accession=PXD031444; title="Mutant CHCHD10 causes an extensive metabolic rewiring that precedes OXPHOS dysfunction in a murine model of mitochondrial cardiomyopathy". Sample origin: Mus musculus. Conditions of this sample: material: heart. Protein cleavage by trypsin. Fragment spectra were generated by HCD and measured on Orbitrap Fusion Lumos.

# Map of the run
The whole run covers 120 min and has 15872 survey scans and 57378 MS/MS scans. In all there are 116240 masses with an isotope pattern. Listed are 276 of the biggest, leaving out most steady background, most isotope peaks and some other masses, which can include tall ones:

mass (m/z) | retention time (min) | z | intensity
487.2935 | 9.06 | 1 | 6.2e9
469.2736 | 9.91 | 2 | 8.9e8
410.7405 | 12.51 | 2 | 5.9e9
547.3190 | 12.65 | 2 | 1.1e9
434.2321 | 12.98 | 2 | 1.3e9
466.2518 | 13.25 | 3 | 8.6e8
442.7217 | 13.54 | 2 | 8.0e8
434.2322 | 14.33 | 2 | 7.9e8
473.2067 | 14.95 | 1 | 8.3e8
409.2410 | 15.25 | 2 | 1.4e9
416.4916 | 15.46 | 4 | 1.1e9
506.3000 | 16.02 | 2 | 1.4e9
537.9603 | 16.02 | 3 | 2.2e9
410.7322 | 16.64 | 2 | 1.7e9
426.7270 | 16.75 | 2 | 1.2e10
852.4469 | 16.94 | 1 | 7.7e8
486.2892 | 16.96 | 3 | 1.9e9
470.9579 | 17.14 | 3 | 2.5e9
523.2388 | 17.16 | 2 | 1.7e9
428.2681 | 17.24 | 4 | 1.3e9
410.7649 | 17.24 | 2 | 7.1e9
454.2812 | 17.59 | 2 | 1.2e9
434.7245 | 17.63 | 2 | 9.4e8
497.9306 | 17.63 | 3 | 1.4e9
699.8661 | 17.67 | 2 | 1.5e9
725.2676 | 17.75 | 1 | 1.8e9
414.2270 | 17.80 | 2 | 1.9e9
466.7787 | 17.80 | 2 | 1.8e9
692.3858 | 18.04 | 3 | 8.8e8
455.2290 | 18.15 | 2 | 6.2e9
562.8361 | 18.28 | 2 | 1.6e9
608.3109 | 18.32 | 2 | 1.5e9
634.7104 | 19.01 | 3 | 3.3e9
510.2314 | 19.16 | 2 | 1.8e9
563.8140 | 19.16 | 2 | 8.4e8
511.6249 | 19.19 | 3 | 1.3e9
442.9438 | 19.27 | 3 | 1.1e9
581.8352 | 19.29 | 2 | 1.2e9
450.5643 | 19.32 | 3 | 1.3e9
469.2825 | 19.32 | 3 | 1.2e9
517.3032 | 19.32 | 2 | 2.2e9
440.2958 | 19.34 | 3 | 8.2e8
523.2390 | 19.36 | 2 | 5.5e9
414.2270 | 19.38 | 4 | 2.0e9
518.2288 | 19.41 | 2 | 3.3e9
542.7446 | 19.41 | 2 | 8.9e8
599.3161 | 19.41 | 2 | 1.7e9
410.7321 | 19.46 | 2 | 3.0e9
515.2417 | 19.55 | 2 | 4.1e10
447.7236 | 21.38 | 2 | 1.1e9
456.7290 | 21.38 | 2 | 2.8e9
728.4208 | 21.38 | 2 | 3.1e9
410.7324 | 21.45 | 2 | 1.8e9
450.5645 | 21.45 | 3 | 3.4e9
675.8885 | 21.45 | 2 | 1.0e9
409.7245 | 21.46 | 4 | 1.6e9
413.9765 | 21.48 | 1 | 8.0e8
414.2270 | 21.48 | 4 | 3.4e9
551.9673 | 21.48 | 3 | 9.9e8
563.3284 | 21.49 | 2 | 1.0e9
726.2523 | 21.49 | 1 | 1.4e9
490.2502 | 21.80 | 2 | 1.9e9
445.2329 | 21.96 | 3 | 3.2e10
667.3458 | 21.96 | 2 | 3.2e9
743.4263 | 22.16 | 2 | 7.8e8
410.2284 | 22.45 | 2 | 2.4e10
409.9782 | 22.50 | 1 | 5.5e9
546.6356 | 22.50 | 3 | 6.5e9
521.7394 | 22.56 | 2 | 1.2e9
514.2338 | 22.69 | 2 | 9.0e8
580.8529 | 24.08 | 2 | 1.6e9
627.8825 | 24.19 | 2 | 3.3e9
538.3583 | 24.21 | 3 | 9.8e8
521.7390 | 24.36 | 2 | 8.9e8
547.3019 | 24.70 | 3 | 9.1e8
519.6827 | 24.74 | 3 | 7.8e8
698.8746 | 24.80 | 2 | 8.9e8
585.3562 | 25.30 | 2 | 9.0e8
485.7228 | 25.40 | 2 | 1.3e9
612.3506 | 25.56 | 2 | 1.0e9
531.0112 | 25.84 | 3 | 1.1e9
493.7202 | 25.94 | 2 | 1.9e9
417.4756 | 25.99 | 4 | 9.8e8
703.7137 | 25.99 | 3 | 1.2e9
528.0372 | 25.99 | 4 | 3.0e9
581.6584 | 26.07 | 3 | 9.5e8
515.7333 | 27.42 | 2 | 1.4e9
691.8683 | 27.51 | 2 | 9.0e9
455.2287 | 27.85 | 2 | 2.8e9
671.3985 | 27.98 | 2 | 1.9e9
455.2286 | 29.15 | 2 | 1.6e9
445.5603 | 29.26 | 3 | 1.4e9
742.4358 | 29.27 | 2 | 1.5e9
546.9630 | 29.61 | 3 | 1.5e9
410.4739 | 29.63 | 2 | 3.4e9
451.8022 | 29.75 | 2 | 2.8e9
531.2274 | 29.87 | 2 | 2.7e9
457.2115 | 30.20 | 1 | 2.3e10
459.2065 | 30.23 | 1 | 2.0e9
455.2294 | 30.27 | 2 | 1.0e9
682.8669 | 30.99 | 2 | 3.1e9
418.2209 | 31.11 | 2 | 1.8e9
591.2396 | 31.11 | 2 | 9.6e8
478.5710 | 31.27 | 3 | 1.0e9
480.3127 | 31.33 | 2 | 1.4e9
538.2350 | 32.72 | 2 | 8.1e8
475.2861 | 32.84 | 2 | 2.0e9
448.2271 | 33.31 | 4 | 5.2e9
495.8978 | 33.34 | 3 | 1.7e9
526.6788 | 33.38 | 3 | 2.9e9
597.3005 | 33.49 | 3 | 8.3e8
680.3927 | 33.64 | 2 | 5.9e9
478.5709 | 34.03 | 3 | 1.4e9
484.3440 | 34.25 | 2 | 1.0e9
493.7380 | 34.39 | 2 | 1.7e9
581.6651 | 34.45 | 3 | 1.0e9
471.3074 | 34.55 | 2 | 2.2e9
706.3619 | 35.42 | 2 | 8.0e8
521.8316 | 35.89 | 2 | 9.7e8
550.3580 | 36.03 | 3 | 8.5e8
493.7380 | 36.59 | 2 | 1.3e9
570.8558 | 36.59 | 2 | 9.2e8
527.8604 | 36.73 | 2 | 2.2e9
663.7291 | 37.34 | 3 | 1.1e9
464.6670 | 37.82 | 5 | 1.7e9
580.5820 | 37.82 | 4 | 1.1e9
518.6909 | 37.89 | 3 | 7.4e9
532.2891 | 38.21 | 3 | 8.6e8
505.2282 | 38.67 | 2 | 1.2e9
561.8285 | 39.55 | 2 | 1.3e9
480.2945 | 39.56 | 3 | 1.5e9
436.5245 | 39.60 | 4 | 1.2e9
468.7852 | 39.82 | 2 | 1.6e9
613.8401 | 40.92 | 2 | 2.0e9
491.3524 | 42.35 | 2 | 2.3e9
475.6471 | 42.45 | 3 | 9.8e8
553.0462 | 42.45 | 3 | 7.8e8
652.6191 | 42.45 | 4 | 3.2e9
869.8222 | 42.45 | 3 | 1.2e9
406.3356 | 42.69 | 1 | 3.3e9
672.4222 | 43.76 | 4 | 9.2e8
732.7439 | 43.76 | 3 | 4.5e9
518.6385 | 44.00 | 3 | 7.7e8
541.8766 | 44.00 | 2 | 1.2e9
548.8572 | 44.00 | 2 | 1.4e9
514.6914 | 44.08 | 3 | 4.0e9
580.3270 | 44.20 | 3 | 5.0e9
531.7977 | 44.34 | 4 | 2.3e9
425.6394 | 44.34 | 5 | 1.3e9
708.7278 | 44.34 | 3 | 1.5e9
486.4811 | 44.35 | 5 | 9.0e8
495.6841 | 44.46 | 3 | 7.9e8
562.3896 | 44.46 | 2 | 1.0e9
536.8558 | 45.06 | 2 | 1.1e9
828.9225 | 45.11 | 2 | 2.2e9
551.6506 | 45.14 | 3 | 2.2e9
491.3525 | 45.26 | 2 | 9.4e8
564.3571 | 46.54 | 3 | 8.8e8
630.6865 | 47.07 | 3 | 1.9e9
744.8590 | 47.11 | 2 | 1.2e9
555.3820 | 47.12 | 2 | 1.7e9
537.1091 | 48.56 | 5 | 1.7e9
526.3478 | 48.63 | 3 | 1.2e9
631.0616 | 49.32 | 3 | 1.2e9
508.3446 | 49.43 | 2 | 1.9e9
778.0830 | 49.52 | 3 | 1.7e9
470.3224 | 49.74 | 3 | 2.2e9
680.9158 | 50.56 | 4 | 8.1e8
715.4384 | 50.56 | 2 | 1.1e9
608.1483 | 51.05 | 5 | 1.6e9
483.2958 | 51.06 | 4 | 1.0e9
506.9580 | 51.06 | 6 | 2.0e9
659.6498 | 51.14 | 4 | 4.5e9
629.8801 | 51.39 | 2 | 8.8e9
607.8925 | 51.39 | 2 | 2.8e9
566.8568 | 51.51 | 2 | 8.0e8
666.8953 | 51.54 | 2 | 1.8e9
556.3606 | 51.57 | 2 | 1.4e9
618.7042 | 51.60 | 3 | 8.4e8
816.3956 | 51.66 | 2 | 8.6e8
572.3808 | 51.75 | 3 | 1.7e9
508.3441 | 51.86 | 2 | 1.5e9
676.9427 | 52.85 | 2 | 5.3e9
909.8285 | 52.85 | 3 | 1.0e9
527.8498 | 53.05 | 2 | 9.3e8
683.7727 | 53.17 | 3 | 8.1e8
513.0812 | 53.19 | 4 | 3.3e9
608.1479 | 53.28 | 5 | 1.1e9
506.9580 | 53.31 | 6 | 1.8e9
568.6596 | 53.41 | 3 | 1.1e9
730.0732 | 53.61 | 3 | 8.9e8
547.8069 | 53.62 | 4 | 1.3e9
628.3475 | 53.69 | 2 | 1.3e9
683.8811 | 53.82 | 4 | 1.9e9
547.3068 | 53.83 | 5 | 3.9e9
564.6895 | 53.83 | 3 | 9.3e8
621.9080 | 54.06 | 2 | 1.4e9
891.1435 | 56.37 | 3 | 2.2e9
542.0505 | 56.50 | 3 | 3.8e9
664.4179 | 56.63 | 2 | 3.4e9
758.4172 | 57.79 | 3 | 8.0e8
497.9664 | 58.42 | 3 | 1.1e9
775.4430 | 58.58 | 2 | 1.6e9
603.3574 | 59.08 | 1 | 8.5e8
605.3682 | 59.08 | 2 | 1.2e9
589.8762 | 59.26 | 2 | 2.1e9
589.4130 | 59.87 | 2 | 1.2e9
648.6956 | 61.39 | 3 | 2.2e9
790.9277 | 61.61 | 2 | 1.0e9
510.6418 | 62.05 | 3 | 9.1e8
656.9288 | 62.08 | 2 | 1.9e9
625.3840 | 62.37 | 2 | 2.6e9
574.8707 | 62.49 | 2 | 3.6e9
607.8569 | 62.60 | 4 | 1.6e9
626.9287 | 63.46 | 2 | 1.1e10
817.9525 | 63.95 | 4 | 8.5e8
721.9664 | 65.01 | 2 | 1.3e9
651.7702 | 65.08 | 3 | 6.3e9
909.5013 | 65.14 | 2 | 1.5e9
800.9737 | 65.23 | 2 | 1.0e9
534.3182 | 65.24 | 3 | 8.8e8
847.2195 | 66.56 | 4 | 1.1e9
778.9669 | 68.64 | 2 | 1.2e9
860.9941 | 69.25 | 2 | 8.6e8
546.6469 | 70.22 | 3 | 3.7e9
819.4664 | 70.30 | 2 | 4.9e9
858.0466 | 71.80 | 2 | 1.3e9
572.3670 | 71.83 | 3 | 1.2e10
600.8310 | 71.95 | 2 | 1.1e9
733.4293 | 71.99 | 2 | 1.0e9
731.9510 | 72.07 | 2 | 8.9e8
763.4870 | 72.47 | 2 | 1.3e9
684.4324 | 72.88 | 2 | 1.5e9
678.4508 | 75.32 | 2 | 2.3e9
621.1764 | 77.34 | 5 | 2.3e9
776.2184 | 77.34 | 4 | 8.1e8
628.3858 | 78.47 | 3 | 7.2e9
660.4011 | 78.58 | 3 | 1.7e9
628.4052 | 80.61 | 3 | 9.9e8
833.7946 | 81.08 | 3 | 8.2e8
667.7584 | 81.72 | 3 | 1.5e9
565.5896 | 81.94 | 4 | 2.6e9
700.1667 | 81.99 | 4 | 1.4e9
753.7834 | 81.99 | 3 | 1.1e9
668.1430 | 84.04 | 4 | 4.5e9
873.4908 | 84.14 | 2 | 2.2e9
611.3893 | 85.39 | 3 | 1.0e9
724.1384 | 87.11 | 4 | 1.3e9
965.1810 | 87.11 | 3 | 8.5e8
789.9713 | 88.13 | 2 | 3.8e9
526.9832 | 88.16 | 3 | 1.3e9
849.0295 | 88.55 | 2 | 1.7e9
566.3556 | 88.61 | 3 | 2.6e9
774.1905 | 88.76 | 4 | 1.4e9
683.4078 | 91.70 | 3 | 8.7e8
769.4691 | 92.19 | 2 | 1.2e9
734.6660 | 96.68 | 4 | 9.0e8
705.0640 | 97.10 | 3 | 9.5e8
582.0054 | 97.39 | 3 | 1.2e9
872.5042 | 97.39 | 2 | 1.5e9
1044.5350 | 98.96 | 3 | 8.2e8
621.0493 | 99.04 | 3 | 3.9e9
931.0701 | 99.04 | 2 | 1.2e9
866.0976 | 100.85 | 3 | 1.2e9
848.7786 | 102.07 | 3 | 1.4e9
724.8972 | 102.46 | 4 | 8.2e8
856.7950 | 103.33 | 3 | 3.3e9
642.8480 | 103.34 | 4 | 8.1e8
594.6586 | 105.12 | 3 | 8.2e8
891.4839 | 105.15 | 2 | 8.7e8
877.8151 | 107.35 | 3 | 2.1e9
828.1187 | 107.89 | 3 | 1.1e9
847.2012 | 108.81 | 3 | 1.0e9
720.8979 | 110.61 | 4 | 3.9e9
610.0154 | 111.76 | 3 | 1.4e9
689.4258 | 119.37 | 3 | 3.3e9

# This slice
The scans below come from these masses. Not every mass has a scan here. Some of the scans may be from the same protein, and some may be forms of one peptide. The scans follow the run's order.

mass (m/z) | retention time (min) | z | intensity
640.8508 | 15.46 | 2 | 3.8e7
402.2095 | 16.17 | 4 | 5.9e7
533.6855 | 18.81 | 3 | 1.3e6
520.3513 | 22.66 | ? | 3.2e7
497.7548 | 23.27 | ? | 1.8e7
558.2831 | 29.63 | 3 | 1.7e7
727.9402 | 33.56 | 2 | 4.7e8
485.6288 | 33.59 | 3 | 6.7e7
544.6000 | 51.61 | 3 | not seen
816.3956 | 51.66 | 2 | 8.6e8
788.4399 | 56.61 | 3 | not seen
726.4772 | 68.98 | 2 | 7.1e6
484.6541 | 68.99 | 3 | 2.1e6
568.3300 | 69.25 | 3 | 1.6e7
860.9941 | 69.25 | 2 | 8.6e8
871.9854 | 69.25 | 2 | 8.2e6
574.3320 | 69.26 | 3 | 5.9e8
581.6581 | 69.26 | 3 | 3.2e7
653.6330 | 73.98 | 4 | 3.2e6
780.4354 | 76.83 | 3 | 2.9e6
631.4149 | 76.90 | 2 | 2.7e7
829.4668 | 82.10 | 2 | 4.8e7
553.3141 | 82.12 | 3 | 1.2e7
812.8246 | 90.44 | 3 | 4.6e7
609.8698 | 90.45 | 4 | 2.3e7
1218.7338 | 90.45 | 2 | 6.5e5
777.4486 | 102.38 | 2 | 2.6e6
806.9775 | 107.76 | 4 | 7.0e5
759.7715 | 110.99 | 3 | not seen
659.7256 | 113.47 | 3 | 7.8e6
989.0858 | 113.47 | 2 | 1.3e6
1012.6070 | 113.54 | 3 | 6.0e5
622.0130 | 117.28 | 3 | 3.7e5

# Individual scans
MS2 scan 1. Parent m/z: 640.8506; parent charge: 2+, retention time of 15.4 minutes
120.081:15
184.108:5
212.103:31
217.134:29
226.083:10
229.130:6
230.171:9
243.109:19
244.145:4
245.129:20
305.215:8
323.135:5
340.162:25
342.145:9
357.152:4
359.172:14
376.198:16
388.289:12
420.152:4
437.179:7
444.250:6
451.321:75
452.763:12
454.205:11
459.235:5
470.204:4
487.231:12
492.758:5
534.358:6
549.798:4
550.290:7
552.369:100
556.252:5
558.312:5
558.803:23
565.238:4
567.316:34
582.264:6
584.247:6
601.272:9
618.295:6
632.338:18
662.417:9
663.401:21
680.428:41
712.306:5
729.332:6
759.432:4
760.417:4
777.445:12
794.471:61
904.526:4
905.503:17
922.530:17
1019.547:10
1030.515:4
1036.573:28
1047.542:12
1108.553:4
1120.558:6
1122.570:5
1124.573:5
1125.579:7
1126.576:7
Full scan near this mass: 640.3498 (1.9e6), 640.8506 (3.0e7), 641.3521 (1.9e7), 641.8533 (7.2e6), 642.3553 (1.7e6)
Matched peaks: {"y1": 451.321, "y2": 552.369, "y3": 680.428, "y4": 794.471, "y5": 922.530, "y6": 1036.573, "y7^2+": 567.316, "b2": 245.129, "b3": 359.172, "b4": 487.231, "b5": 601.272, "b6": 729.332, "y2-H2O": 534.358, "y3-H2O": 662.417, "y3-NH3": 663.401, "y4-NH3": 777.445, "y5-H2O": 904.526, "y5-NH3": 905.503, "y5-H2O^2+": 452.763, "y6-NH3": 1019.547, "y7-H2O^2+": 558.312, "y7-NH3^2+": 558.803, "b3-NH3": 342.145, "b4-NH3": 470.204, "b5-NH3": 584.247, "b6-NH3": 712.306, "a2": 217.134, "a4": 459.235, "precursor-NH3^2+": 632.338, "PN-CO internal": 184.108, "PN internal": 212.103, "NQ internal": 243.109, "PNQ internal": 340.162, "NQN internal": 357.152, "PNQN internal": 454.205, "PNQNQ internal": 582.264, "F immonium": 120.081, "cleaved tag": 305.215}
Likeliest peptide: FPNQNQTK(tmtpro)
Estimated probability: 99%
Next best: none in contention

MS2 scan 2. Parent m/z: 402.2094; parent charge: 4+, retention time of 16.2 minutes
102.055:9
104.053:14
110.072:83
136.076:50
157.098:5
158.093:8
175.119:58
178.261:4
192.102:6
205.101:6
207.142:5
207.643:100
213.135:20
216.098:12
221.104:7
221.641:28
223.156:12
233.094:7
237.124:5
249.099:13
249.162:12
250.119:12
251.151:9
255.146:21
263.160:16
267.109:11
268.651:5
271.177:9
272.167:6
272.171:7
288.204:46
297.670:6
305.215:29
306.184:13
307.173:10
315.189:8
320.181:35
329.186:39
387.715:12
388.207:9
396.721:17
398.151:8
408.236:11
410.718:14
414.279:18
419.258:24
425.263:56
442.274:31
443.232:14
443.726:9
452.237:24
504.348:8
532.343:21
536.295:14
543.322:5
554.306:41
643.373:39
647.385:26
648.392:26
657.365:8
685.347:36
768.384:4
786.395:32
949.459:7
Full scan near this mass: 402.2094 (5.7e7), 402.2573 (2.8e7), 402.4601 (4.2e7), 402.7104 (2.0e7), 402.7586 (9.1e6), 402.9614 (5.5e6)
Matched peaks: {"y1": 175.119, "y2": 288.204, "y3": 425.263, "y3^2+": 213.135, "y4": 554.306, "y5": 685.347, "y6": 786.395, "y7": 949.459, "b1": 442.274, "b1^2+": 221.641, "b2": 543.322, "b2^2+": 272.167, "b3": 657.365, "b3^2+": 329.186, "b4^2+": 410.718, "y1-NH3": 158.093, "y2-NH3": 271.177, "y3-NH3": 408.236, "y4-H2O": 536.295, "y4-H2O^2+": 268.651, "y6-H2O": 768.384, "b2-H2O^2+": 263.160, "b3-H2O^2+": 320.181, "b5-H2O^2+": 452.237, "a1": 414.279, "TN internal": 216.098, "HI-CO internal": 223.156, "EH-H2O internal": 249.099, "HI internal": 251.151, "EH internal": 267.109, "MEH internal": 398.151, "E immonium": 102.055, "M immonium": 104.053, "H immonium": 110.072, "Y immonium": 136.076, "cleaved tag": 305.215}
Likeliest peptide: (tmtpro)-HTNYTMEHIR
Estimated probability: 50%
Next best: (tmtpro)-HTNYTMEHLR, 50%
I/L variants: identical fragment masses.

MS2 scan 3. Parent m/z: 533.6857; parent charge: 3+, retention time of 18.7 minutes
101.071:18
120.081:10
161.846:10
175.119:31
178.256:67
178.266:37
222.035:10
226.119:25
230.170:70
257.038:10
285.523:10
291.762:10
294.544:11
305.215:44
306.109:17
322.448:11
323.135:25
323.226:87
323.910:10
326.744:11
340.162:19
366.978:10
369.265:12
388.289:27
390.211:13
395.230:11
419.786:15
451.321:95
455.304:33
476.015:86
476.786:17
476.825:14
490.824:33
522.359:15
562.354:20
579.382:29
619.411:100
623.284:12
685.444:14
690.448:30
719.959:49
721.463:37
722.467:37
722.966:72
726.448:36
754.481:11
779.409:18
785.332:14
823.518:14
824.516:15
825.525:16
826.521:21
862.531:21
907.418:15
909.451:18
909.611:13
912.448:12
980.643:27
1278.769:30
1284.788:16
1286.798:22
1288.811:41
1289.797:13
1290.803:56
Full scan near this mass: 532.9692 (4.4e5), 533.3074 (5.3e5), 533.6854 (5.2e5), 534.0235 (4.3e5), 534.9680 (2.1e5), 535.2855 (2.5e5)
Matched peaks: {"y1": 451.321, "y2": 522.359, "y3": 619.411, "y4": 690.448, "b3": 909.611, "b3^2+": 455.304, "b4": 980.643, "b4^2+": 490.824, "cleaved tag": 305.215}
Likeliest peptide: (tmtpro)-ATK(tmtpro)APAK(tmtpro)
Estimated probability: 90%
Next best: none in contention

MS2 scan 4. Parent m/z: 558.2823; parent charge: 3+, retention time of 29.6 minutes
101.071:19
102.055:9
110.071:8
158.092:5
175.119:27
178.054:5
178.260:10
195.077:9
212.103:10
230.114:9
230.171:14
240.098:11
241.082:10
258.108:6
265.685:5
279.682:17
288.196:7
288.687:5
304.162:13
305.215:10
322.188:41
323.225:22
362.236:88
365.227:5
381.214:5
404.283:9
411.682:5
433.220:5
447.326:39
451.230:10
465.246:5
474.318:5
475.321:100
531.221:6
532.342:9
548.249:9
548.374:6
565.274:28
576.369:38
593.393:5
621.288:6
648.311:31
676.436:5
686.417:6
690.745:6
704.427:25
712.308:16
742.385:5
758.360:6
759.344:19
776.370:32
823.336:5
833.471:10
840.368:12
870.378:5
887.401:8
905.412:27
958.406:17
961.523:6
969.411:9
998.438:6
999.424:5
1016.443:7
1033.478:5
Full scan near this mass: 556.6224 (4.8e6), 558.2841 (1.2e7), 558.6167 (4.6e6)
Matched peaks: {"y1": 175.119, "y2": 322.188, "y3": 451.230, "y4": 565.274, "y5": 712.308, "y6": 840.368, "y7": 969.411, "b1": 362.236, "b2": 475.321, "b3": 576.369, "b4": 704.427, "b5": 833.471, "b6": 961.523, "y1-NH3": 158.092, "y3-H2O": 433.220, "y4-NH3": 548.249, "y5-CH4SO": 648.311, "y6-CH4SO": 776.370, "y6-NH3": 823.336, "y6-H2O^2+": 411.682, "y7-CH4SO": 905.412, "b4-H2O": 686.417, "a2": 447.326, "a3": 548.374, "a4": 676.436, "TQ-H2O internal": 212.103, "TQ internal": 230.114, "QE-H2O internal": 240.098, "QE internal": 258.108, "Q immonium": 101.071, "E immonium": 102.055, "cleaved tag": 305.215}
Likeliest peptide: (tmtpro)-GITQEQM(ox)NEFR
Estimated probability: 99%
Next best: none in contention

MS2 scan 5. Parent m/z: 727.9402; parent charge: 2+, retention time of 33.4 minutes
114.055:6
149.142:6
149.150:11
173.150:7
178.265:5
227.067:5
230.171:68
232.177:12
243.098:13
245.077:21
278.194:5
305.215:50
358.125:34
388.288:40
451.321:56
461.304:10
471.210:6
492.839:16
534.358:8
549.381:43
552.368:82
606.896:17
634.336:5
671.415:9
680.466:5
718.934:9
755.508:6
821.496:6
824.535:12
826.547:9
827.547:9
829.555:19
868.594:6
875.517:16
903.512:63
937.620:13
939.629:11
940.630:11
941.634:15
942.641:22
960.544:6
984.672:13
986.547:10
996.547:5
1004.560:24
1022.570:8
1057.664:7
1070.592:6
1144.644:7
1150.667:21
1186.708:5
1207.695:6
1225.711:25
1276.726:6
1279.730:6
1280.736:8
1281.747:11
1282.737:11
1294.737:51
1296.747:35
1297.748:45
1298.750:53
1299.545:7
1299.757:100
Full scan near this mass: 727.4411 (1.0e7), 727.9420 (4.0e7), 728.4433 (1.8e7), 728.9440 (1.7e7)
Matched peaks: {"y1": 451.321, "y2": 552.368, "y3": 984.672, "y4^2+": 549.381, "y5^2+": 606.896, "y6^2+": 671.415, "b1": 114.055, "b2": 243.098, "b3": 358.125, "b4": 471.210, "b5": 903.512, "b6": 1004.560, "y2-H2O": 534.358, "b6-H2O": 986.547, "a5": 875.517, "precursor-H2O^2+": 718.934, "cleaved tag": 305.215}
Likeliest peptide: (ac)-AEDIK(tmtpro)TK(tmtpro)
Estimated probability: 99%
Next best: none in contention

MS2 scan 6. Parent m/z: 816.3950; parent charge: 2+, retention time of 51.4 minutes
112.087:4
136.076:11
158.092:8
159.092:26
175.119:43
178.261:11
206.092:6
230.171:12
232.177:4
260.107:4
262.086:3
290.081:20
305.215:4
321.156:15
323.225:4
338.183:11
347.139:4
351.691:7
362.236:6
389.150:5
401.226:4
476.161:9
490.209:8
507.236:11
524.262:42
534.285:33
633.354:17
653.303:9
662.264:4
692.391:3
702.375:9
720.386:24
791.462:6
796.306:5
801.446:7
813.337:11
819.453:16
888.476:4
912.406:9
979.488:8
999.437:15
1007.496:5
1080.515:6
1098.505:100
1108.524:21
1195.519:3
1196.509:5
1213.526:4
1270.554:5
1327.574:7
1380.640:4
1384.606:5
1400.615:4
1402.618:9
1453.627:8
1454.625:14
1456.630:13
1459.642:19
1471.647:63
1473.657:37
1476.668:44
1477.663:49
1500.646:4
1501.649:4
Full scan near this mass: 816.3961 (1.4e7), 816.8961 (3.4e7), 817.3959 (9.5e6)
Matched peaks: {"y1": 175.119, "y2": 338.183, "y3": 524.262, "y4": 653.303, "y5": 813.337, "y6": 912.406, "y7": 999.437, "y8": 1098.505, "y9": 1213.526, "y10": 1270.554, "b1": 362.236, "b3": 534.285, "b4": 633.354, "b5": 720.386, "b6": 819.453, "b7": 979.488, "b8": 1108.524, "y1-NH3": 158.092, "y2-NH3": 321.156, "y3-NH3": 507.236, "y5-NH3": 796.306, "y9-H2O": 1195.519, "y9-NH3": 1196.509, "b5-H2O": 702.375, "b6-H2O": 801.446, "a5": 692.391, "a6": 791.462, "VC(cam) internal": 260.107, "C(cam)E-CO internal": 262.086, "C(cam)E internal": 290.081, "SVC(cam) internal": 347.139, "VC(cam)E internal": 389.150, "C(cam)EW internal": 476.161, "R-NH3 immonium": 112.087, "Y immonium": 136.076, "W immonium": 159.092, "cleaved tag": 305.215}
Likeliest peptide: (tmtpro)-GGDVSVC(cam)EWYR
Estimated probability: 99%
Next best: none in contention

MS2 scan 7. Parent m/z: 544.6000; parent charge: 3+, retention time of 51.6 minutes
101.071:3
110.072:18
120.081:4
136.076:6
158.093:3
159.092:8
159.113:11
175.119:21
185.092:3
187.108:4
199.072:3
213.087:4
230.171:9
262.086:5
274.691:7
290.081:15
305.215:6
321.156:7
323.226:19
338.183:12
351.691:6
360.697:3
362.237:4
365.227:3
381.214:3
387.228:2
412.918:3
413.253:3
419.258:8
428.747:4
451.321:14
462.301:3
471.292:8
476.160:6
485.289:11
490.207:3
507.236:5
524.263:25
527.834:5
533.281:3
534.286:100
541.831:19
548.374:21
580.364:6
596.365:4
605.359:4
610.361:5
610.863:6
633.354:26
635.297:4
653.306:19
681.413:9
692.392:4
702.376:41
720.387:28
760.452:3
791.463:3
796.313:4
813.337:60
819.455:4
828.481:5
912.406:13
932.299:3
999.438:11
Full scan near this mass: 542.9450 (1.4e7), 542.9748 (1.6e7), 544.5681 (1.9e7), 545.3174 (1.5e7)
The same neutral mass as scan 6, at another charge and at about the same time. Recurring here: that scan's b6, y1, y2, y3, y4, y5, y6 and y7.
Matched peaks: {"y1": 175.119, "y2": 338.183, "y3": 524.263, "y4": 653.306, "y5": 813.337, "y6": 912.406, "y7": 999.438, "b1": 362.237, "b2": 419.258, "b3": 534.286, "b4": 633.354, "b5": 720.387, "b6": 819.455, "y1-NH3": 158.093, "y2-NH3": 321.156, "y3-NH3": 507.236, "y4-H2O": 635.297, "y5-NH3": 796.313, "b5-H2O": 702.376, "a4": 605.359, "a5": 692.392, "a6": 791.463, "VS-CO internal": 159.113, "VS internal": 187.108, "C(cam)E-CO internal": 262.086, "C(cam)E internal": 290.081, "C(cam)EW internal": 476.160, "Y immonium": 136.076, "W immonium": 159.092, "cleaved tag": 305.215}
Likeliest peptide: (tmtpro)-GGDVSVC(cam)EWYR
Estimated probability: 99%
Next best: none in contention

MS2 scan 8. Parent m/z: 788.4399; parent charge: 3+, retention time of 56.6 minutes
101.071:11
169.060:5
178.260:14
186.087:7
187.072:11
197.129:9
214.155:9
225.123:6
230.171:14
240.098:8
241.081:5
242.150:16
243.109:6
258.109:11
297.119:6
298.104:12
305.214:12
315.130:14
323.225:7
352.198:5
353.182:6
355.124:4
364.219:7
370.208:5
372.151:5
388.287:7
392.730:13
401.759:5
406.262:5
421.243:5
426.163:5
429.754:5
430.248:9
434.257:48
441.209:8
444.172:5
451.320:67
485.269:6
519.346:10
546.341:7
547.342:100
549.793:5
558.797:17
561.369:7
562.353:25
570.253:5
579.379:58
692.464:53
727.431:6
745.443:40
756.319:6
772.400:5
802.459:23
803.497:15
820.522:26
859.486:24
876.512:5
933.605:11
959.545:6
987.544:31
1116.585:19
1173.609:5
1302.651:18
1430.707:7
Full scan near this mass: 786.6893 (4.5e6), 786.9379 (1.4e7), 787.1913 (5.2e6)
Matched peaks: {"y1": 451.320, "y2": 579.379, "y3": 692.464, "y4": 820.522, "y5": 933.605, "b1": 434.257, "b2": 547.342, "b4": 745.443, "b5": 802.459, "b6": 859.486, "b7": 987.544, "b8": 1116.585, "b9": 1173.609, "b10": 1302.651, "b11": 1430.707, "y2-H2O": 561.369, "y2-NH3": 562.353, "y4-NH3": 803.497, "b4-H2O": 727.431, "a1": 406.262, "a2": 519.346, "a7": 959.545, "EG-H2O internal": 169.060, "GQ internal": 186.087, "EG internal": 187.072, "QL-CO internal": 214.155, "QE-H2O internal": 240.098, "QL internal": 242.150, "GGQ internal": 243.109, "QE internal": 258.109, "GQE-H2O internal": 297.119, "GQE internal": 315.130, "QLQ internal": 370.208, "GGQE internal": 372.151, "PTGGQ internal": 441.209, "QEGE internal": 444.172, "PTGGQE internal": 570.253, "Q immonium": 101.071, "cleaved tag": 305.214}
Likeliest peptide: (tmtpro)-ELPTGGQEGEQLQLQK(tmtpro)
Estimated probability: 99%
Next best: none in contention

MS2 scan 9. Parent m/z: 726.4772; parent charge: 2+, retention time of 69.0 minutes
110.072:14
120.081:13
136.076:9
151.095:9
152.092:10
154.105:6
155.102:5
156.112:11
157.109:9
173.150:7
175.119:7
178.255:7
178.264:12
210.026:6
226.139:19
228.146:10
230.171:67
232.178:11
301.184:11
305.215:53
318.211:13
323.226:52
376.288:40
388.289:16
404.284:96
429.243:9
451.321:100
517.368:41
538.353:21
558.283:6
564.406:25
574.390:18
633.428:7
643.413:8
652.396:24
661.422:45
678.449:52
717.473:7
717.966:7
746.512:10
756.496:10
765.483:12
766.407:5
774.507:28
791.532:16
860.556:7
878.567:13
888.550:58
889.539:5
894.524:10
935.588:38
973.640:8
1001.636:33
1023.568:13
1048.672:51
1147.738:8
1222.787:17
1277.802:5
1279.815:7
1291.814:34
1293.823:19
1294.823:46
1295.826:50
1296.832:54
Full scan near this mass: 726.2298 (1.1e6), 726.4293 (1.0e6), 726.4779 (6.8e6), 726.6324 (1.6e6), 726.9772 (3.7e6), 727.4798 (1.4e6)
Matched peaks: {"y1": 451.321, "y2": 564.406, "y3": 678.449, "y4": 791.532, "y5": 878.567, "y6": 935.588, "y7": 1048.672, "b1": 404.284, "b2": 517.368, "b3": 574.390, "b4": 661.422, "b5": 774.507, "b6": 888.550, "b7": 1001.636, "y5-H2O": 860.556, "b4-H2O": 643.413, "b5-H2O": 756.496, "a1": 376.288, "a4": 633.428, "a5": 746.512, "a7": 973.640, "precursor-H2O^2+": 717.473, "precursor-NH3^2+": 717.966, "cleaved tag": 305.215}
Likeliest peptide: (tmtpro)-VLGSINIK(tmtpro)
Estimated probability: 99%
Next best: none in contention

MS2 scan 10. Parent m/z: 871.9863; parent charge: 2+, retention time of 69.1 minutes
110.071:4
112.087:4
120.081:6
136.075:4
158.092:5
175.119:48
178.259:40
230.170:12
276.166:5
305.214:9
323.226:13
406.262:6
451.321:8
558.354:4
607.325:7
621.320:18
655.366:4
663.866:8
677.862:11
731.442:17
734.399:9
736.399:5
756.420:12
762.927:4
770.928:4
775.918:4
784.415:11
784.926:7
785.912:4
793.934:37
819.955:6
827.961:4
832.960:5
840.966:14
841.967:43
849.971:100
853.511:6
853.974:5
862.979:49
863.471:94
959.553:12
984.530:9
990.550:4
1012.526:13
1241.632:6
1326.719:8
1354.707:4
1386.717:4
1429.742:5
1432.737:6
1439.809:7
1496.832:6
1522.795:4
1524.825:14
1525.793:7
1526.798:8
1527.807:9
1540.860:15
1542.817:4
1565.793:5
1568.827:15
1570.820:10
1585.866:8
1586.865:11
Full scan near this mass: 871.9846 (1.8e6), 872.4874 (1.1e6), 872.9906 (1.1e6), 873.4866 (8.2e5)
Matched peaks: {"y1": 175.119, "y2": 276.166, "y6": 731.442, "y8": 959.553, "b1": 406.262, "b4": 784.415, "b6": 1012.526, "b8": 1241.632, "b9": 1354.707, "y1-NH3": 158.092, "a4": 756.420, "a6": 984.530, "a9": 1326.719, "precursor-H2O^2+": 862.979, "precursor-NH3^2+": 863.471, "R-NH3 immonium": 112.087, "cleaved tag": 305.214}
Likeliest peptide: (tmtpro)-TINEVETQILTR and a sodium ion in place of a proton (+21.982 Da), position not fixed by the fragments
Estimated probability: 90%
Next best: none in contention

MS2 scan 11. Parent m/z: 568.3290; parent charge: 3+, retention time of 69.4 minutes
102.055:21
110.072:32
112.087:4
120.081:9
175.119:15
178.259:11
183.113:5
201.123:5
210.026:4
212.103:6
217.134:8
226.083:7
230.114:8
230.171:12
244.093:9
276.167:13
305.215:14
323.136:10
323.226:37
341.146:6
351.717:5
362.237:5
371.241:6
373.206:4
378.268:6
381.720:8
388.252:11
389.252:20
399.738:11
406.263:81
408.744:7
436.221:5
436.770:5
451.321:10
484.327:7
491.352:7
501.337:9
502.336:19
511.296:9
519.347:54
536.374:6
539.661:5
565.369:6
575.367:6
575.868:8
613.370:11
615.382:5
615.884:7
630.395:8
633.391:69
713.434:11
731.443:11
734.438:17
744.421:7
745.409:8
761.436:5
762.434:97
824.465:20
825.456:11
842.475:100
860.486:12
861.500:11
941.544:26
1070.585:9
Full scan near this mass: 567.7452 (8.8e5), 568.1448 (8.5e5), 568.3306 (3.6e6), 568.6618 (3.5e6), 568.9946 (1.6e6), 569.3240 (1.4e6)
Relative to scan 10, this peptide measures about 39.99 Da lighter. Shared peaks include scan 10's b1, y1, y2 and y6.
Matched peaks: {"y1": 175.119, "y2": 276.167, "y3": 389.252, "y4": 502.336, "y5": 630.395, "y6": 731.443, "y7": 842.475, "y8": 941.544, "y9": 1070.585, "b1": 406.263, "b2": 519.347, "b3": 633.391, "b4": 762.434, "b5": 861.500, "y3-H2O": 371.241, "y4-H2O": 484.327, "y5-NH3": 613.370, "y6-H2O": 713.434, "y7-H2O": 824.465, "y7-NH3": 825.456, "b2-H2O": 501.337, "b3-H2O": 615.382, "b4-H2O": 744.421, "b4-NH3": 745.409, "a1": 378.268, "a2": 491.352, "a4": 734.438, "TQ-H2O internal": 212.103, "NE-H2O internal": 226.083, "TQ internal": 230.114, "NE internal": 244.093, "E(-h2o)TQ-H2O internal": 323.136, "E(-h2o)TQ internal": 341.146, "E immonium": 102.055, "R-NH3 immonium": 112.087, "cleaved tag": 305.215}
Likeliest peptide: (tmtpro)-TINEVE(-h2o)TQILTR
Estimated probability: 65%
Next best: (tmtpro)-TINEVET(-h2o)QILTR, 25%
Localization is not certain.

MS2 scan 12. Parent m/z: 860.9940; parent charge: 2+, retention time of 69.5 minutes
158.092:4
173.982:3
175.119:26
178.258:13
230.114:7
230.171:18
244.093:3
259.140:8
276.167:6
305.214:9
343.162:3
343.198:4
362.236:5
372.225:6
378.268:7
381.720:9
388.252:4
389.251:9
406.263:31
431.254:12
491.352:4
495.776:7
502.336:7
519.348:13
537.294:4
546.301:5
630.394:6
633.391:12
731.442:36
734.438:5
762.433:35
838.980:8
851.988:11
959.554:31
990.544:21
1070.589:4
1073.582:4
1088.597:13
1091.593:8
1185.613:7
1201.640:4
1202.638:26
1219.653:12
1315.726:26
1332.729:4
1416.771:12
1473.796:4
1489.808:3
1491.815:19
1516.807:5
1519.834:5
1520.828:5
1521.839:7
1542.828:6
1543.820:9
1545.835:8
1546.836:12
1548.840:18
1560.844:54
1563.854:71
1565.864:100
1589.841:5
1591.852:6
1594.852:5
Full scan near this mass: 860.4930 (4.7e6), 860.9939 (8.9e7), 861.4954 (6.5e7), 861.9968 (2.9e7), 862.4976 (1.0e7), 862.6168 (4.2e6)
Relative to scan 10, the neutral mass is about 21.98 Da lighter. Recurring here: that scan's b1, y1, y2, y6 and y8. Shifted by that mass: scan 10's b4 to 762.433, b6 to 990.544, b8 to 1219.653, b9 to 1332.729.
Matched peaks: {"y1": 175.119, "y2": 276.167, "y3": 389.251, "y4": 502.336, "y5": 630.394, "y6": 731.442, "y8": 959.554, "y9": 1088.597, "y10": 1202.638, "y11": 1315.726, "b1": 406.263, "b2": 519.348, "b3": 633.391, "b4": 762.433, "b6": 990.544, "b7": 1091.593, "b8": 1219.653, "b9": 1332.729, "y1-NH3": 158.092, "y2-NH3": 259.140, "y3-NH3": 372.225, "y9-H2O": 1070.589, "y10-NH3": 1185.613, "b7-H2O": 1073.582, "b8-H2O": 1201.640, "a1": 378.268, "a2": 491.352, "a4": 734.438, "precursor-H2O^2+": 851.988, "TQ internal": 230.114, "NE internal": 244.093, "NEV internal": 343.162, "TQI internal": 343.198, "cleaved tag": 305.214}
Likeliest peptide: (tmtpro)-TINEVETQILTR
Estimated probability: 99%
Next best: none in contention

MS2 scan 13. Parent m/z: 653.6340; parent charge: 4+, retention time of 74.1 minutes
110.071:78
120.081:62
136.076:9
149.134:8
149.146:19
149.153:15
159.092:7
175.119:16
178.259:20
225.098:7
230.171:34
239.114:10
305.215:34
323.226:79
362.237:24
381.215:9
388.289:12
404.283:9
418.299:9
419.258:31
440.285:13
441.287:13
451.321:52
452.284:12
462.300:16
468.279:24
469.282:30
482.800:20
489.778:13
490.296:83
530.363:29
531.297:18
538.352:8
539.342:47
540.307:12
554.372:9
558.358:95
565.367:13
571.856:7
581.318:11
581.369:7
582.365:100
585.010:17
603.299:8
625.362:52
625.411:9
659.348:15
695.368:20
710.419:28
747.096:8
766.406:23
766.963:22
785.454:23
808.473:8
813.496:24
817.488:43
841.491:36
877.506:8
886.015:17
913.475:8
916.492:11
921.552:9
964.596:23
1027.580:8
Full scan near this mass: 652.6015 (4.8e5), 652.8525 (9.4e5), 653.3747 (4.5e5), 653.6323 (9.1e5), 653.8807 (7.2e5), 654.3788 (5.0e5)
Matched peaks: {"y1": 175.119, "y5": 964.596, "y5^2+": 482.800, "y6^2+": 539.342, "y10^2+": 766.963, "y11^2+": 817.488, "y12^2+": 886.015, "y14^2+": 1027.580, "b1": 362.237, "b3": 558.358, "b5": 841.491, "b6^2+": 489.778, "b7^2+": 540.307, "y11-H2O^2+": 808.473, "y12-NH3^2+": 877.506, "b7-H2O^2+": 531.297, "a3": 530.363, "a5": 813.496, "H immonium": 110.071, "Y immonium": 136.076, "W immonium": 159.092, "cleaved tag": 305.215}
Likeliest peptide: (tmtpro)-GPVPWHTINLDLPPYK(tmtpro)R
Estimated probability: 99%
Next best: none in contention

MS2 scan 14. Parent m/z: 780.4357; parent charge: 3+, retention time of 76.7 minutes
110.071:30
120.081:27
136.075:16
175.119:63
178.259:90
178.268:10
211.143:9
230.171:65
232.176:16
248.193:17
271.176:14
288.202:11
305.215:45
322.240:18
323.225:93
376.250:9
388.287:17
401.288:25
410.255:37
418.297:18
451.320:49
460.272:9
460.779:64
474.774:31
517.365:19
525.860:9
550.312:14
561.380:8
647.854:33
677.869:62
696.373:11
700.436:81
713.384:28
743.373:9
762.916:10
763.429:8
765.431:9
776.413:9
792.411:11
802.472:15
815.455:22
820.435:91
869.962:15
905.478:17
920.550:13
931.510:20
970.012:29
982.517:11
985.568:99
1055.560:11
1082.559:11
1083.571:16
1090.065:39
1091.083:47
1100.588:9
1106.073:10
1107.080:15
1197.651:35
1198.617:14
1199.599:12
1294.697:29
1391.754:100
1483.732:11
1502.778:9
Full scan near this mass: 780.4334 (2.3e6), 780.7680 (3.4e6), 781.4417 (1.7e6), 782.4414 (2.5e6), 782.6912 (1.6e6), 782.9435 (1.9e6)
Matched peaks: {"y1": 175.119, "y2": 288.202, "y3": 401.288, "y6": 700.436, "y7": 815.455, "y9": 985.568, "y10": 1100.588, "y11": 1197.651, "y12": 1294.697, "y12^2+": 647.854, "y13": 1391.754, "y13^2+": 696.373, "y18^2+": 982.517, "b1": 376.250, "b3": 550.312, "b5^2+": 410.255, "b6^2+": 474.774, "b10^2+": 677.869, "b11^2+": 713.384, "b12^2+": 762.916, "b13^2+": 820.435, "b14^2+": 869.962, "b15^2+": 905.478, "b16^2+": 970.012, "y2-NH3": 271.176, "y10-NH3": 1083.571, "y14-H2O": 1502.778, "b5-NH3": 802.472, "b6-NH3": 931.510, "cleaved tag": 305.215}
Likeliest peptide: (tmtpro)-ASSLREPPPDAVDVAELLR
Estimated probability: 99%
Next best: none in contention

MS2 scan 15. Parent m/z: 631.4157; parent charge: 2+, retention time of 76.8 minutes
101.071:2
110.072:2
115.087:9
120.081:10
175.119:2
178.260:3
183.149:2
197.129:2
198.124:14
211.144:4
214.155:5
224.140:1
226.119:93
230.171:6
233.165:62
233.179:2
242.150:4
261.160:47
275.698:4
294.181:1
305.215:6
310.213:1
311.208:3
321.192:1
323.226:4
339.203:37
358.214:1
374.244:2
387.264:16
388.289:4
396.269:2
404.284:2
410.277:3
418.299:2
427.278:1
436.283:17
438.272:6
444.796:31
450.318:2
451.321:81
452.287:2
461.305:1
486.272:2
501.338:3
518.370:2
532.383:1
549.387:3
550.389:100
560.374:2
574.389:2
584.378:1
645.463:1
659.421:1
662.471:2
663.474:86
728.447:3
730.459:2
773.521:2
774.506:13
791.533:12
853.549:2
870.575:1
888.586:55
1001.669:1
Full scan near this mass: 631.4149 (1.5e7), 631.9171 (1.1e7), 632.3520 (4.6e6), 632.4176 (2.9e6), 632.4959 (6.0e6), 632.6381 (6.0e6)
Matched peaks: {"y1": 451.321, "y2": 550.389, "y3": 663.474, "y4": 791.533, "y4^2+": 396.269, "y5": 888.586, "y5^2+": 444.796, "y6": 1001.669, "y6^2+": 501.338, "b2": 261.160, "b3": 374.244, "y3-H2O": 645.463, "y4-H2O": 773.521, "y4-NH3": 774.506, "y5-NH3^2+": 436.283, "a2": 233.165, "IP-CO internal": 183.149, "PQ-CO internal": 198.124, "IP internal": 211.144, "QI-CO internal": 214.155, "PQ internal": 226.119, "QI internal": 242.150, "IPQ internal": 339.203, "PQIV internal": 438.272, "IIPQ internal": 452.287, "Q immonium": 101.071, "F immonium": 120.081, "cleaved tag": 305.215}
Likeliest peptide: FIIPQIVK(tmtpro)
Estimated probability: 99%
Next best: none in contention

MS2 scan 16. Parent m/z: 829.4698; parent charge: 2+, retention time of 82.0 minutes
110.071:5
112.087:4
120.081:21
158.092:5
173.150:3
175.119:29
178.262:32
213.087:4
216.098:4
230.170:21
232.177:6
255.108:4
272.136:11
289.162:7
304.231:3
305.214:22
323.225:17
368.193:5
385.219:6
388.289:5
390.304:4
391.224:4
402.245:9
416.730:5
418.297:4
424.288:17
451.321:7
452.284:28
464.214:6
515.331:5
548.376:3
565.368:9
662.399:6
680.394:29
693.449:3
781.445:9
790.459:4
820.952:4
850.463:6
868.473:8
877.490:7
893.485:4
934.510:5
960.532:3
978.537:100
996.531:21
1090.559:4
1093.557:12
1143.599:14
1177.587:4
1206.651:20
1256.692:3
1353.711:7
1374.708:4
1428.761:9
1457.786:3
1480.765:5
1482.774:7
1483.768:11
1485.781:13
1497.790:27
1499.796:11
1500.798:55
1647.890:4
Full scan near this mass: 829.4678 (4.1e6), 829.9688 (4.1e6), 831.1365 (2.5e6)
Matched peaks: {"y1": 175.119, "y2": 289.162, "y3": 402.245, "y4": 515.331, "y5": 662.399, "y6": 790.459, "y7": 877.490, "y8": 978.537, "y9": 1093.557, "y10": 1206.651, "b1": 452.284, "b2": 565.368, "b3": 680.394, "b4": 781.445, "b5": 868.473, "b6": 996.531, "b7": 1143.599, "b8": 1256.692, "y1-NH3": 158.092, "y2-NH3": 272.136, "y3-NH3": 385.219, "y8-H2O": 960.532, "b5-H2O": 850.463, "a1": 424.288, "precursor-NH3^2+": 820.952, "SQ internal": 216.098, "TSQF internal": 464.214, "R-NH3 immonium": 112.087, "F immonium": 120.081, "cleaved tag": 305.214}
Likeliest peptide: (tmtpro)-FIDTSQFILNR
Estimated probability: 99%
Next best: none in contention

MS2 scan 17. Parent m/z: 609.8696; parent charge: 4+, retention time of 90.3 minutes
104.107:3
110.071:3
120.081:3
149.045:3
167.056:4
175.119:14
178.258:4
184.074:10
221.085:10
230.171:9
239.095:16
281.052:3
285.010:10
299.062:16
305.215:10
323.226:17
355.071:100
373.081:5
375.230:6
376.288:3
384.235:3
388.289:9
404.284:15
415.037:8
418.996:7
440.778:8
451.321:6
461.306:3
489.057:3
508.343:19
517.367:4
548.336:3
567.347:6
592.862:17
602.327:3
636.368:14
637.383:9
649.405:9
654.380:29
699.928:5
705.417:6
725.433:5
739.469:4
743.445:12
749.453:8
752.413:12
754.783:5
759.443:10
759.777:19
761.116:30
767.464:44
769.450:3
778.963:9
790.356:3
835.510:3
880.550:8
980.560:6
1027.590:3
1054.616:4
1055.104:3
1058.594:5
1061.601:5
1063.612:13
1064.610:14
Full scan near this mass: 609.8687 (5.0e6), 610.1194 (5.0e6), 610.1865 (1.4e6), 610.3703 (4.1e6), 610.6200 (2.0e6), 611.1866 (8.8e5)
Matched peaks: {"y1": 451.321, "y2": 508.343, "y3": 637.383, "y4": 752.413, "y5^2+": 592.862, "y6^2+": 649.405, "y7^2+": 699.928, "y8^2+": 743.445, "y9^2+": 778.963, "y10^2+": 835.510, "b1": 404.284, "b2": 567.347, "b3": 654.380, "b4": 767.464, "b5": 880.550, "b3-H2O": 636.368, "b4-H2O": 749.453, "a1": 376.288, "a4": 739.469, "cleaved tag": 305.215}
Likeliest peptide: (tmtpro)-VYSILASTLK(tmtpro)DEGK(tmtpro)
Estimated probability: 99%
Next best: none in contention

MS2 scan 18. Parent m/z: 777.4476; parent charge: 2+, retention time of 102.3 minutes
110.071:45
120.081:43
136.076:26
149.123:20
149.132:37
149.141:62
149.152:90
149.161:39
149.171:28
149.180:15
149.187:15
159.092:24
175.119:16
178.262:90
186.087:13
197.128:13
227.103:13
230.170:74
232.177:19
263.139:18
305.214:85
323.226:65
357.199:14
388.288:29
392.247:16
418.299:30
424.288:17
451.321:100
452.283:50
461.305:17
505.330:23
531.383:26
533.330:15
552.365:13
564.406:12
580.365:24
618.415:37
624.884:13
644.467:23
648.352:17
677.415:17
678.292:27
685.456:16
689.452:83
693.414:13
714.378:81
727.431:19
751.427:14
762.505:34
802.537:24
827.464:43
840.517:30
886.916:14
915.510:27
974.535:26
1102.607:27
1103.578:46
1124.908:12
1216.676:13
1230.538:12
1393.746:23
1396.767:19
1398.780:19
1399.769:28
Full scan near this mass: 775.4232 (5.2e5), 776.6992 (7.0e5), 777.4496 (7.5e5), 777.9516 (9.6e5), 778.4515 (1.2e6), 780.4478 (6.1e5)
Matched peaks: {"y1": 451.321, "y2": 580.365, "y3": 727.431, "y4": 840.517, "y6": 1102.607, "b1": 452.283, "b3": 714.378, "b4": 827.464, "b5": 974.535, "b6": 1103.578, "a1": 424.288, "F immonium": 120.081, "cleaved tag": 305.214}
Likeliest peptide: (tmtpro)-FFDLFEK(tmtpro)
Estimated probability: 99%
Next best: none in contention

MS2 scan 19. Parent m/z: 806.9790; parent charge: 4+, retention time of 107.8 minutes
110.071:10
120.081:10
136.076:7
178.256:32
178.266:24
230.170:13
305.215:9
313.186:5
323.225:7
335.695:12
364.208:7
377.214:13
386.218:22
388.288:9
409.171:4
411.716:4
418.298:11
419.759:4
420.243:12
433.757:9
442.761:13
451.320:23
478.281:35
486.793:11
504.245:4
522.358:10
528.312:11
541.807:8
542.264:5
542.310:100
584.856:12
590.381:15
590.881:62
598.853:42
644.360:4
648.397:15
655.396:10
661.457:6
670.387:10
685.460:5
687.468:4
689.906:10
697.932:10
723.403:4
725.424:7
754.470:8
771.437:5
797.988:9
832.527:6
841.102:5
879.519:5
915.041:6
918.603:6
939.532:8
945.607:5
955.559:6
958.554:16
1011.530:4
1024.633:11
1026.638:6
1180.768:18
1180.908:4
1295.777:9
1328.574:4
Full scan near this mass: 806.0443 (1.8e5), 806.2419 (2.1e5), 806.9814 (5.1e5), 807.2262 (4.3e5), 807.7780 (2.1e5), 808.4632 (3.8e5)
Matched peaks: {"y1": 451.320, "y2": 522.358, "y5": 1180.768, "y5^2+": 590.881, "y6": 1295.777, "y6^2+": 648.397, "y7^2+": 697.932, "y8^2+": 754.470, "y9^2+": 797.988, "y10^2+": 879.519, "y11^2+": 915.041, "y12^2+": 958.554, "b1": 420.243, "b3": 670.387, "b3^2+": 335.695, "b4": 771.437, "b4^2+": 386.218, "b5^2+": 442.761, "b6": 955.559, "b6^2+": 478.281, "b7^2+": 542.310, "b8^2+": 598.853, "b9^2+": 655.396, "b4-H2O^2+": 377.214, "b5-H2O^2+": 433.757, "b10-H2O^2+": 689.906, "b11-H2O^2+": 725.424, "LAQ internal": 313.186, "SAYS internal": 409.171, "H immonium": 110.071, "Y immonium": 136.076, "cleaved tag": 305.215}
Likeliest peptide: (tmtpro)-DIHTLAQLISAYSLVDPEK(tmtpro)AK(tmtpro)
Estimated probability: 99%
Next best: none in contention

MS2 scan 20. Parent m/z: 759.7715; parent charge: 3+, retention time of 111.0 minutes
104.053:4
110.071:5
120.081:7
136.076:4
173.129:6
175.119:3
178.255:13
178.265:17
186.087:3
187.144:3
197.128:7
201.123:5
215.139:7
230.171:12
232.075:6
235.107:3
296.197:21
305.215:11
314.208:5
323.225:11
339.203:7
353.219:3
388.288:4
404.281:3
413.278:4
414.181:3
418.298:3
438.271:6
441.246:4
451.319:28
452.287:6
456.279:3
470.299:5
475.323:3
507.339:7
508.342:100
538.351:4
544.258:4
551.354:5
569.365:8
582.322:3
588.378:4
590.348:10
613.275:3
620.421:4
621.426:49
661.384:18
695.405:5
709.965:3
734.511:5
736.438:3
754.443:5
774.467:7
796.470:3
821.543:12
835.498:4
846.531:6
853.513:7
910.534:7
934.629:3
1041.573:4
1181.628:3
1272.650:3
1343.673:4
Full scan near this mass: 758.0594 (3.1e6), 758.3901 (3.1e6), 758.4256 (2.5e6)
Matched peaks: {"y1": 451.319, "y2": 508.342, "y3": 621.426, "y4": 734.511, "y5": 821.543, "y6": 934.629, "b2": 215.139, "b3": 314.208, "b4": 413.278, "b5": 470.299, "b6": 569.365, "b8": 754.443, "b9": 853.513, "b10": 910.534, "b11": 1041.573, "b13": 1272.650, "b14": 1343.673, "b2-H2O": 197.128, "b3-H2O": 296.197, "b5-H2O": 452.287, "b6-H2O": 551.354, "b8-H2O": 736.438, "b9-H2O": 835.498, "a2": 187.144, "TV-CO internal": 173.129, "GQ internal": 186.087, "TV internal": 201.123, "AC(cam) internal": 232.075, "M immonium": 104.053, "cleaved tag": 305.215}
Likeliest peptide: ITVVGVGQVGMAC(cam)AISILGK(tmtpro)
Estimated probability: 99%
Next best: none in contention

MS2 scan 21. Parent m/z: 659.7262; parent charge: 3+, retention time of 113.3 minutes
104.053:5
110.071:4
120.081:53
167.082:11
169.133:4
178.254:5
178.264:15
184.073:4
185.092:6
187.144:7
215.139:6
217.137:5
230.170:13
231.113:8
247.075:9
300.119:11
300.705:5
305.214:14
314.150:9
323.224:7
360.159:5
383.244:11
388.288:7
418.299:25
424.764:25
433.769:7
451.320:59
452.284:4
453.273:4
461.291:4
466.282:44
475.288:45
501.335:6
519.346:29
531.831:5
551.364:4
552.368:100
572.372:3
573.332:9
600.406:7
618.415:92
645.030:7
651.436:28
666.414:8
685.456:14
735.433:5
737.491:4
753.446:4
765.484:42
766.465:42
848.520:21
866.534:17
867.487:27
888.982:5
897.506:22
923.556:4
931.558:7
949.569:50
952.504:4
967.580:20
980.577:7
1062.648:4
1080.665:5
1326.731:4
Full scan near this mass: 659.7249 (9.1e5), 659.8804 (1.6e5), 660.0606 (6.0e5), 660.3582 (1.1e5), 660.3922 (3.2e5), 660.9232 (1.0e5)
Matched peaks: {"y1": 451.320, "y2": 552.368, "y3": 651.436, "y4": 766.465, "y5": 897.506, "b1": 418.299, "b2": 519.346, "b3": 618.415, "b4": 765.484, "b5": 866.534, "b6": 967.580, "b7": 1080.665, "b9": 1326.731, "b2-H2O": 501.335, "b3-H2O": 600.406, "b5-H2O": 848.520, "b6-H2O": 949.569, "b7-H2O": 1062.648, "a4": 737.491, "TL-CO internal": 187.144, "TL internal": 215.139, "MD internal": 247.075, "LMD internal": 360.159, "M immonium": 104.053, "F immonium": 120.081, "cleaved tag": 305.214}
Likeliest peptide: (tmtpro)-LTVFTTLMDVTK(tmtpro)
Estimated probability: 99%
Next best: none in contention

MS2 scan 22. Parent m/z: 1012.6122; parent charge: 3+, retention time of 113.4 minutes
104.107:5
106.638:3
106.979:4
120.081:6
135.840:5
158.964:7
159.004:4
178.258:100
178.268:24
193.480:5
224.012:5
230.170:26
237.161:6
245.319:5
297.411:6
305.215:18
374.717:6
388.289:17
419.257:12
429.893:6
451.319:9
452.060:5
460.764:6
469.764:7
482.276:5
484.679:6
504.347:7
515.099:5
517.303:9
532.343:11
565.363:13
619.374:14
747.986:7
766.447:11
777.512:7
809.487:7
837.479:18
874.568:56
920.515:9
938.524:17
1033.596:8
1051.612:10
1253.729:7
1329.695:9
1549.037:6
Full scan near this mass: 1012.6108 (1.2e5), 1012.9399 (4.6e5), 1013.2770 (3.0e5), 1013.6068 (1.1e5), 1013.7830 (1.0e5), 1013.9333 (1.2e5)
Matched peaks: {"y1": 451.319, "y2": 565.363, "y4": 777.512, "y5": 874.568, "y8^2+": 747.986, "b1": 419.257, "b2": 532.343, "b3": 619.374, "b4": 766.447, "b5": 837.479, "b6": 938.524, "b7": 1051.612, "b9": 1329.695, "b6-H2O": 920.515, "b7-H2O": 1033.596, "a2": 504.347, "a5": 809.487, "F immonium": 120.081, "cleaved tag": 305.215}
Likeliest peptide: (tmtpro)-NLSFATIYDVLSTK(tmtpro)PVLNK(tmtpro)
Estimated probability: 90%
Next best: none in contention

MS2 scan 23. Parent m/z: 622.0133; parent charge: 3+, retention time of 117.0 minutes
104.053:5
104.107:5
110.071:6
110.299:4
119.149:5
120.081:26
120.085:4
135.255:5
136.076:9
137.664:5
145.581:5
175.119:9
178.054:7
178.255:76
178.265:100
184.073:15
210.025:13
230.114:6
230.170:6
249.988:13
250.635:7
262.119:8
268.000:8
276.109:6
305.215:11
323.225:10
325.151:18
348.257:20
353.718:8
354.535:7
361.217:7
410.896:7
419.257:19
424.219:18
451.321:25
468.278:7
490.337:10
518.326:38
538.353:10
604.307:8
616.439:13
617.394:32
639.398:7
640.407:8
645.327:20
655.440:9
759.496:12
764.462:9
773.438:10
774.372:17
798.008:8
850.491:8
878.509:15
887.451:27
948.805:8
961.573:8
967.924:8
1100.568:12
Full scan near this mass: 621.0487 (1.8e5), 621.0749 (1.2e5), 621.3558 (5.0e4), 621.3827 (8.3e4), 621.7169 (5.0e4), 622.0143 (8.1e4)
Matched peaks: {"y1": 175.119, "y4": 645.327, "y5": 774.372, "y6": 887.451, "y8": 1100.568, "b1": 419.257, "b2": 518.326, "b3": 617.394, "b4": 764.462, "b5": 878.509, "a2": 490.337, "H immonium": 110.071, "F immonium": 120.081, "cleaved tag": 305.215}
Likeliest peptide: (tmtpro)-NVVFNVIEHFWR
Estimated probability: 99%
Next best: none in contention

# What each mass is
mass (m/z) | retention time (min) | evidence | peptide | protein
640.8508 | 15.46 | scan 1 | FPNQNQTK(tmtpro) | Cox6b1
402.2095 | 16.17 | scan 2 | (tmtpro)-HTNYTMEHIR (I or L uncertain) | Actn2 (or a close relative)
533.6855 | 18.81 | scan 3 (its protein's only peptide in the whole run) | (tmtpro)-ATK(tmtpro)APAK(tmtpro) | Pnisr (rests on one peptide)
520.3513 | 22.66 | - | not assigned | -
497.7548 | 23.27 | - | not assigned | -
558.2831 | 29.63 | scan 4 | (tmtpro)-GITQEQM(ox)NEFR | Actn2
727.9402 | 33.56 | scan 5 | (ac)-AEDIK(tmtpro)TK(tmtpro) | Cox6b1
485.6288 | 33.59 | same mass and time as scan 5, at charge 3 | (ac)-AEDIK(tmtpro)TK(tmtpro) | Cox6b1
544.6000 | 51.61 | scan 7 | (tmtpro)-GGDVSVC(cam)EWYR | Cox6b1
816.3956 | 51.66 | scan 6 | (tmtpro)-GGDVSVC(cam)EWYR | Cox6b1
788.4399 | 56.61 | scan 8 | (tmtpro)-ELPTGGQEGEQLQLQK(tmtpro) | Snap47
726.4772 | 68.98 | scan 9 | (tmtpro)-VLGSINIK(tmtpro) | Mcat
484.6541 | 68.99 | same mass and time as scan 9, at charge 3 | (tmtpro)-VLGSINIK(tmtpro) | Mcat
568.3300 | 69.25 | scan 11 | (tmtpro)-TINEVE(-h2o)TQILTR (site uncertain) | Actn2
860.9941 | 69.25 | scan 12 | (tmtpro)-TINEVETQILTR | Actn2
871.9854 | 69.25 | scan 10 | (tmtpro)-TINEVETQILTR with a sodium ion in place of a proton (+21.982 Da); the site is not settled | Actn2
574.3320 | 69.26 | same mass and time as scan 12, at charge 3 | (tmtpro)-TINEVETQILTR | Actn2
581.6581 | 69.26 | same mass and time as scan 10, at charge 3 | (tmtpro)-TINEVETQILTR, carrying a sodium ion in place of a proton (+21.982 Da) at an undetermined site | Actn2
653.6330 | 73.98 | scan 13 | (tmtpro)-GPVPWHTINLDLPPYK(tmtpro)R | Asah1
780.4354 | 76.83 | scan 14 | (tmtpro)-ASSLREPPPDAVDVAELLR | Mcat
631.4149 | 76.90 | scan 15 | FIIPQIVK(tmtpro) | Ldhb
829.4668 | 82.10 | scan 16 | (tmtpro)-FIDTSQFILNR | Timm8a1 (or a close relative)
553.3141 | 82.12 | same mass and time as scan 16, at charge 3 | (tmtpro)-FIDTSQFILNR | Timm8a1 (or a close relative)
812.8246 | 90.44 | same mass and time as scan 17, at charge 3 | (tmtpro)-VYSILASTLK(tmtpro)DEGK(tmtpro) | Wdr1
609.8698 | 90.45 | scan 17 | (tmtpro)-VYSILASTLK(tmtpro)DEGK(tmtpro) | Wdr1
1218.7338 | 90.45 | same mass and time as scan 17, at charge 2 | (tmtpro)-VYSILASTLK(tmtpro)DEGK(tmtpro) | Wdr1
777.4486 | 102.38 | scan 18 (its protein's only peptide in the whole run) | (tmtpro)-FFDLFEK(tmtpro) | Ppip5k2 (rests on one peptide)
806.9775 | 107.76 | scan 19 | (tmtpro)-DIHTLAQLISAYSLVDPEK(tmtpro)AK(tmtpro) | Srp72
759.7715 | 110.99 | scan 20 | ITVVGVGQVGMAC(cam)AISILGK(tmtpro) | Ldhb
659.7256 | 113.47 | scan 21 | (tmtpro)-LTVFTTLMDVTK(tmtpro) | Asah1
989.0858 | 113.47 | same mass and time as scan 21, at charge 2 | (tmtpro)-LTVFTTLMDVTK(tmtpro) | Asah1
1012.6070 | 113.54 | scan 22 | (tmtpro)-NLSFATIYDVLSTK(tmtpro)PVLNK(tmtpro) | Asah1
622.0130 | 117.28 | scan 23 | (tmtpro)-NVVFNVIEHFWR | Snap47

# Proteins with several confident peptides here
- Scans 1, 5, 6 and 7: 3 peptides of Cytochrome c oxidase subunit 6B1 (Cox6b1, P56391). These scans cover residues 2-8, 21-28 and 48-58 of its 86 residues.
- Scans 2, 4, 10, 11 and 12: 3 peptides of Alpha-actinin-2 (Actn2, Q9JI91). These scans cover residues 712-721, 734-745 and 749-759 of its 894 residues. 1 of the peptides could also come from a close relative.
- Scans 8 and 23: 2 peptides of Synaptosomal-associated protein 47 (Snap47, Q8R570). These scans cover residues 88-99 and 335-350 of its 413 residues.
- Scans 9 and 14: 2 peptides of Malonyl-CoA-acyl carrier protein transacylase, mitochondrial (Mcat, Q8R3F5). These scans cover residues 20-38 and 282-289 of its 381 residues.
- Scans 13, 21 and 22: 3 peptides of Acid ceramidase (Asah1, Q9WV54). These scans cover residues 44-60 and 347-377 of its 394 residues.
- Scans 15 and 20: 2 peptides of L-lactate dehydrogenase B chain (Ldhb, P16125). These scans cover residues 24-43 and 120-127 of its 334 residues.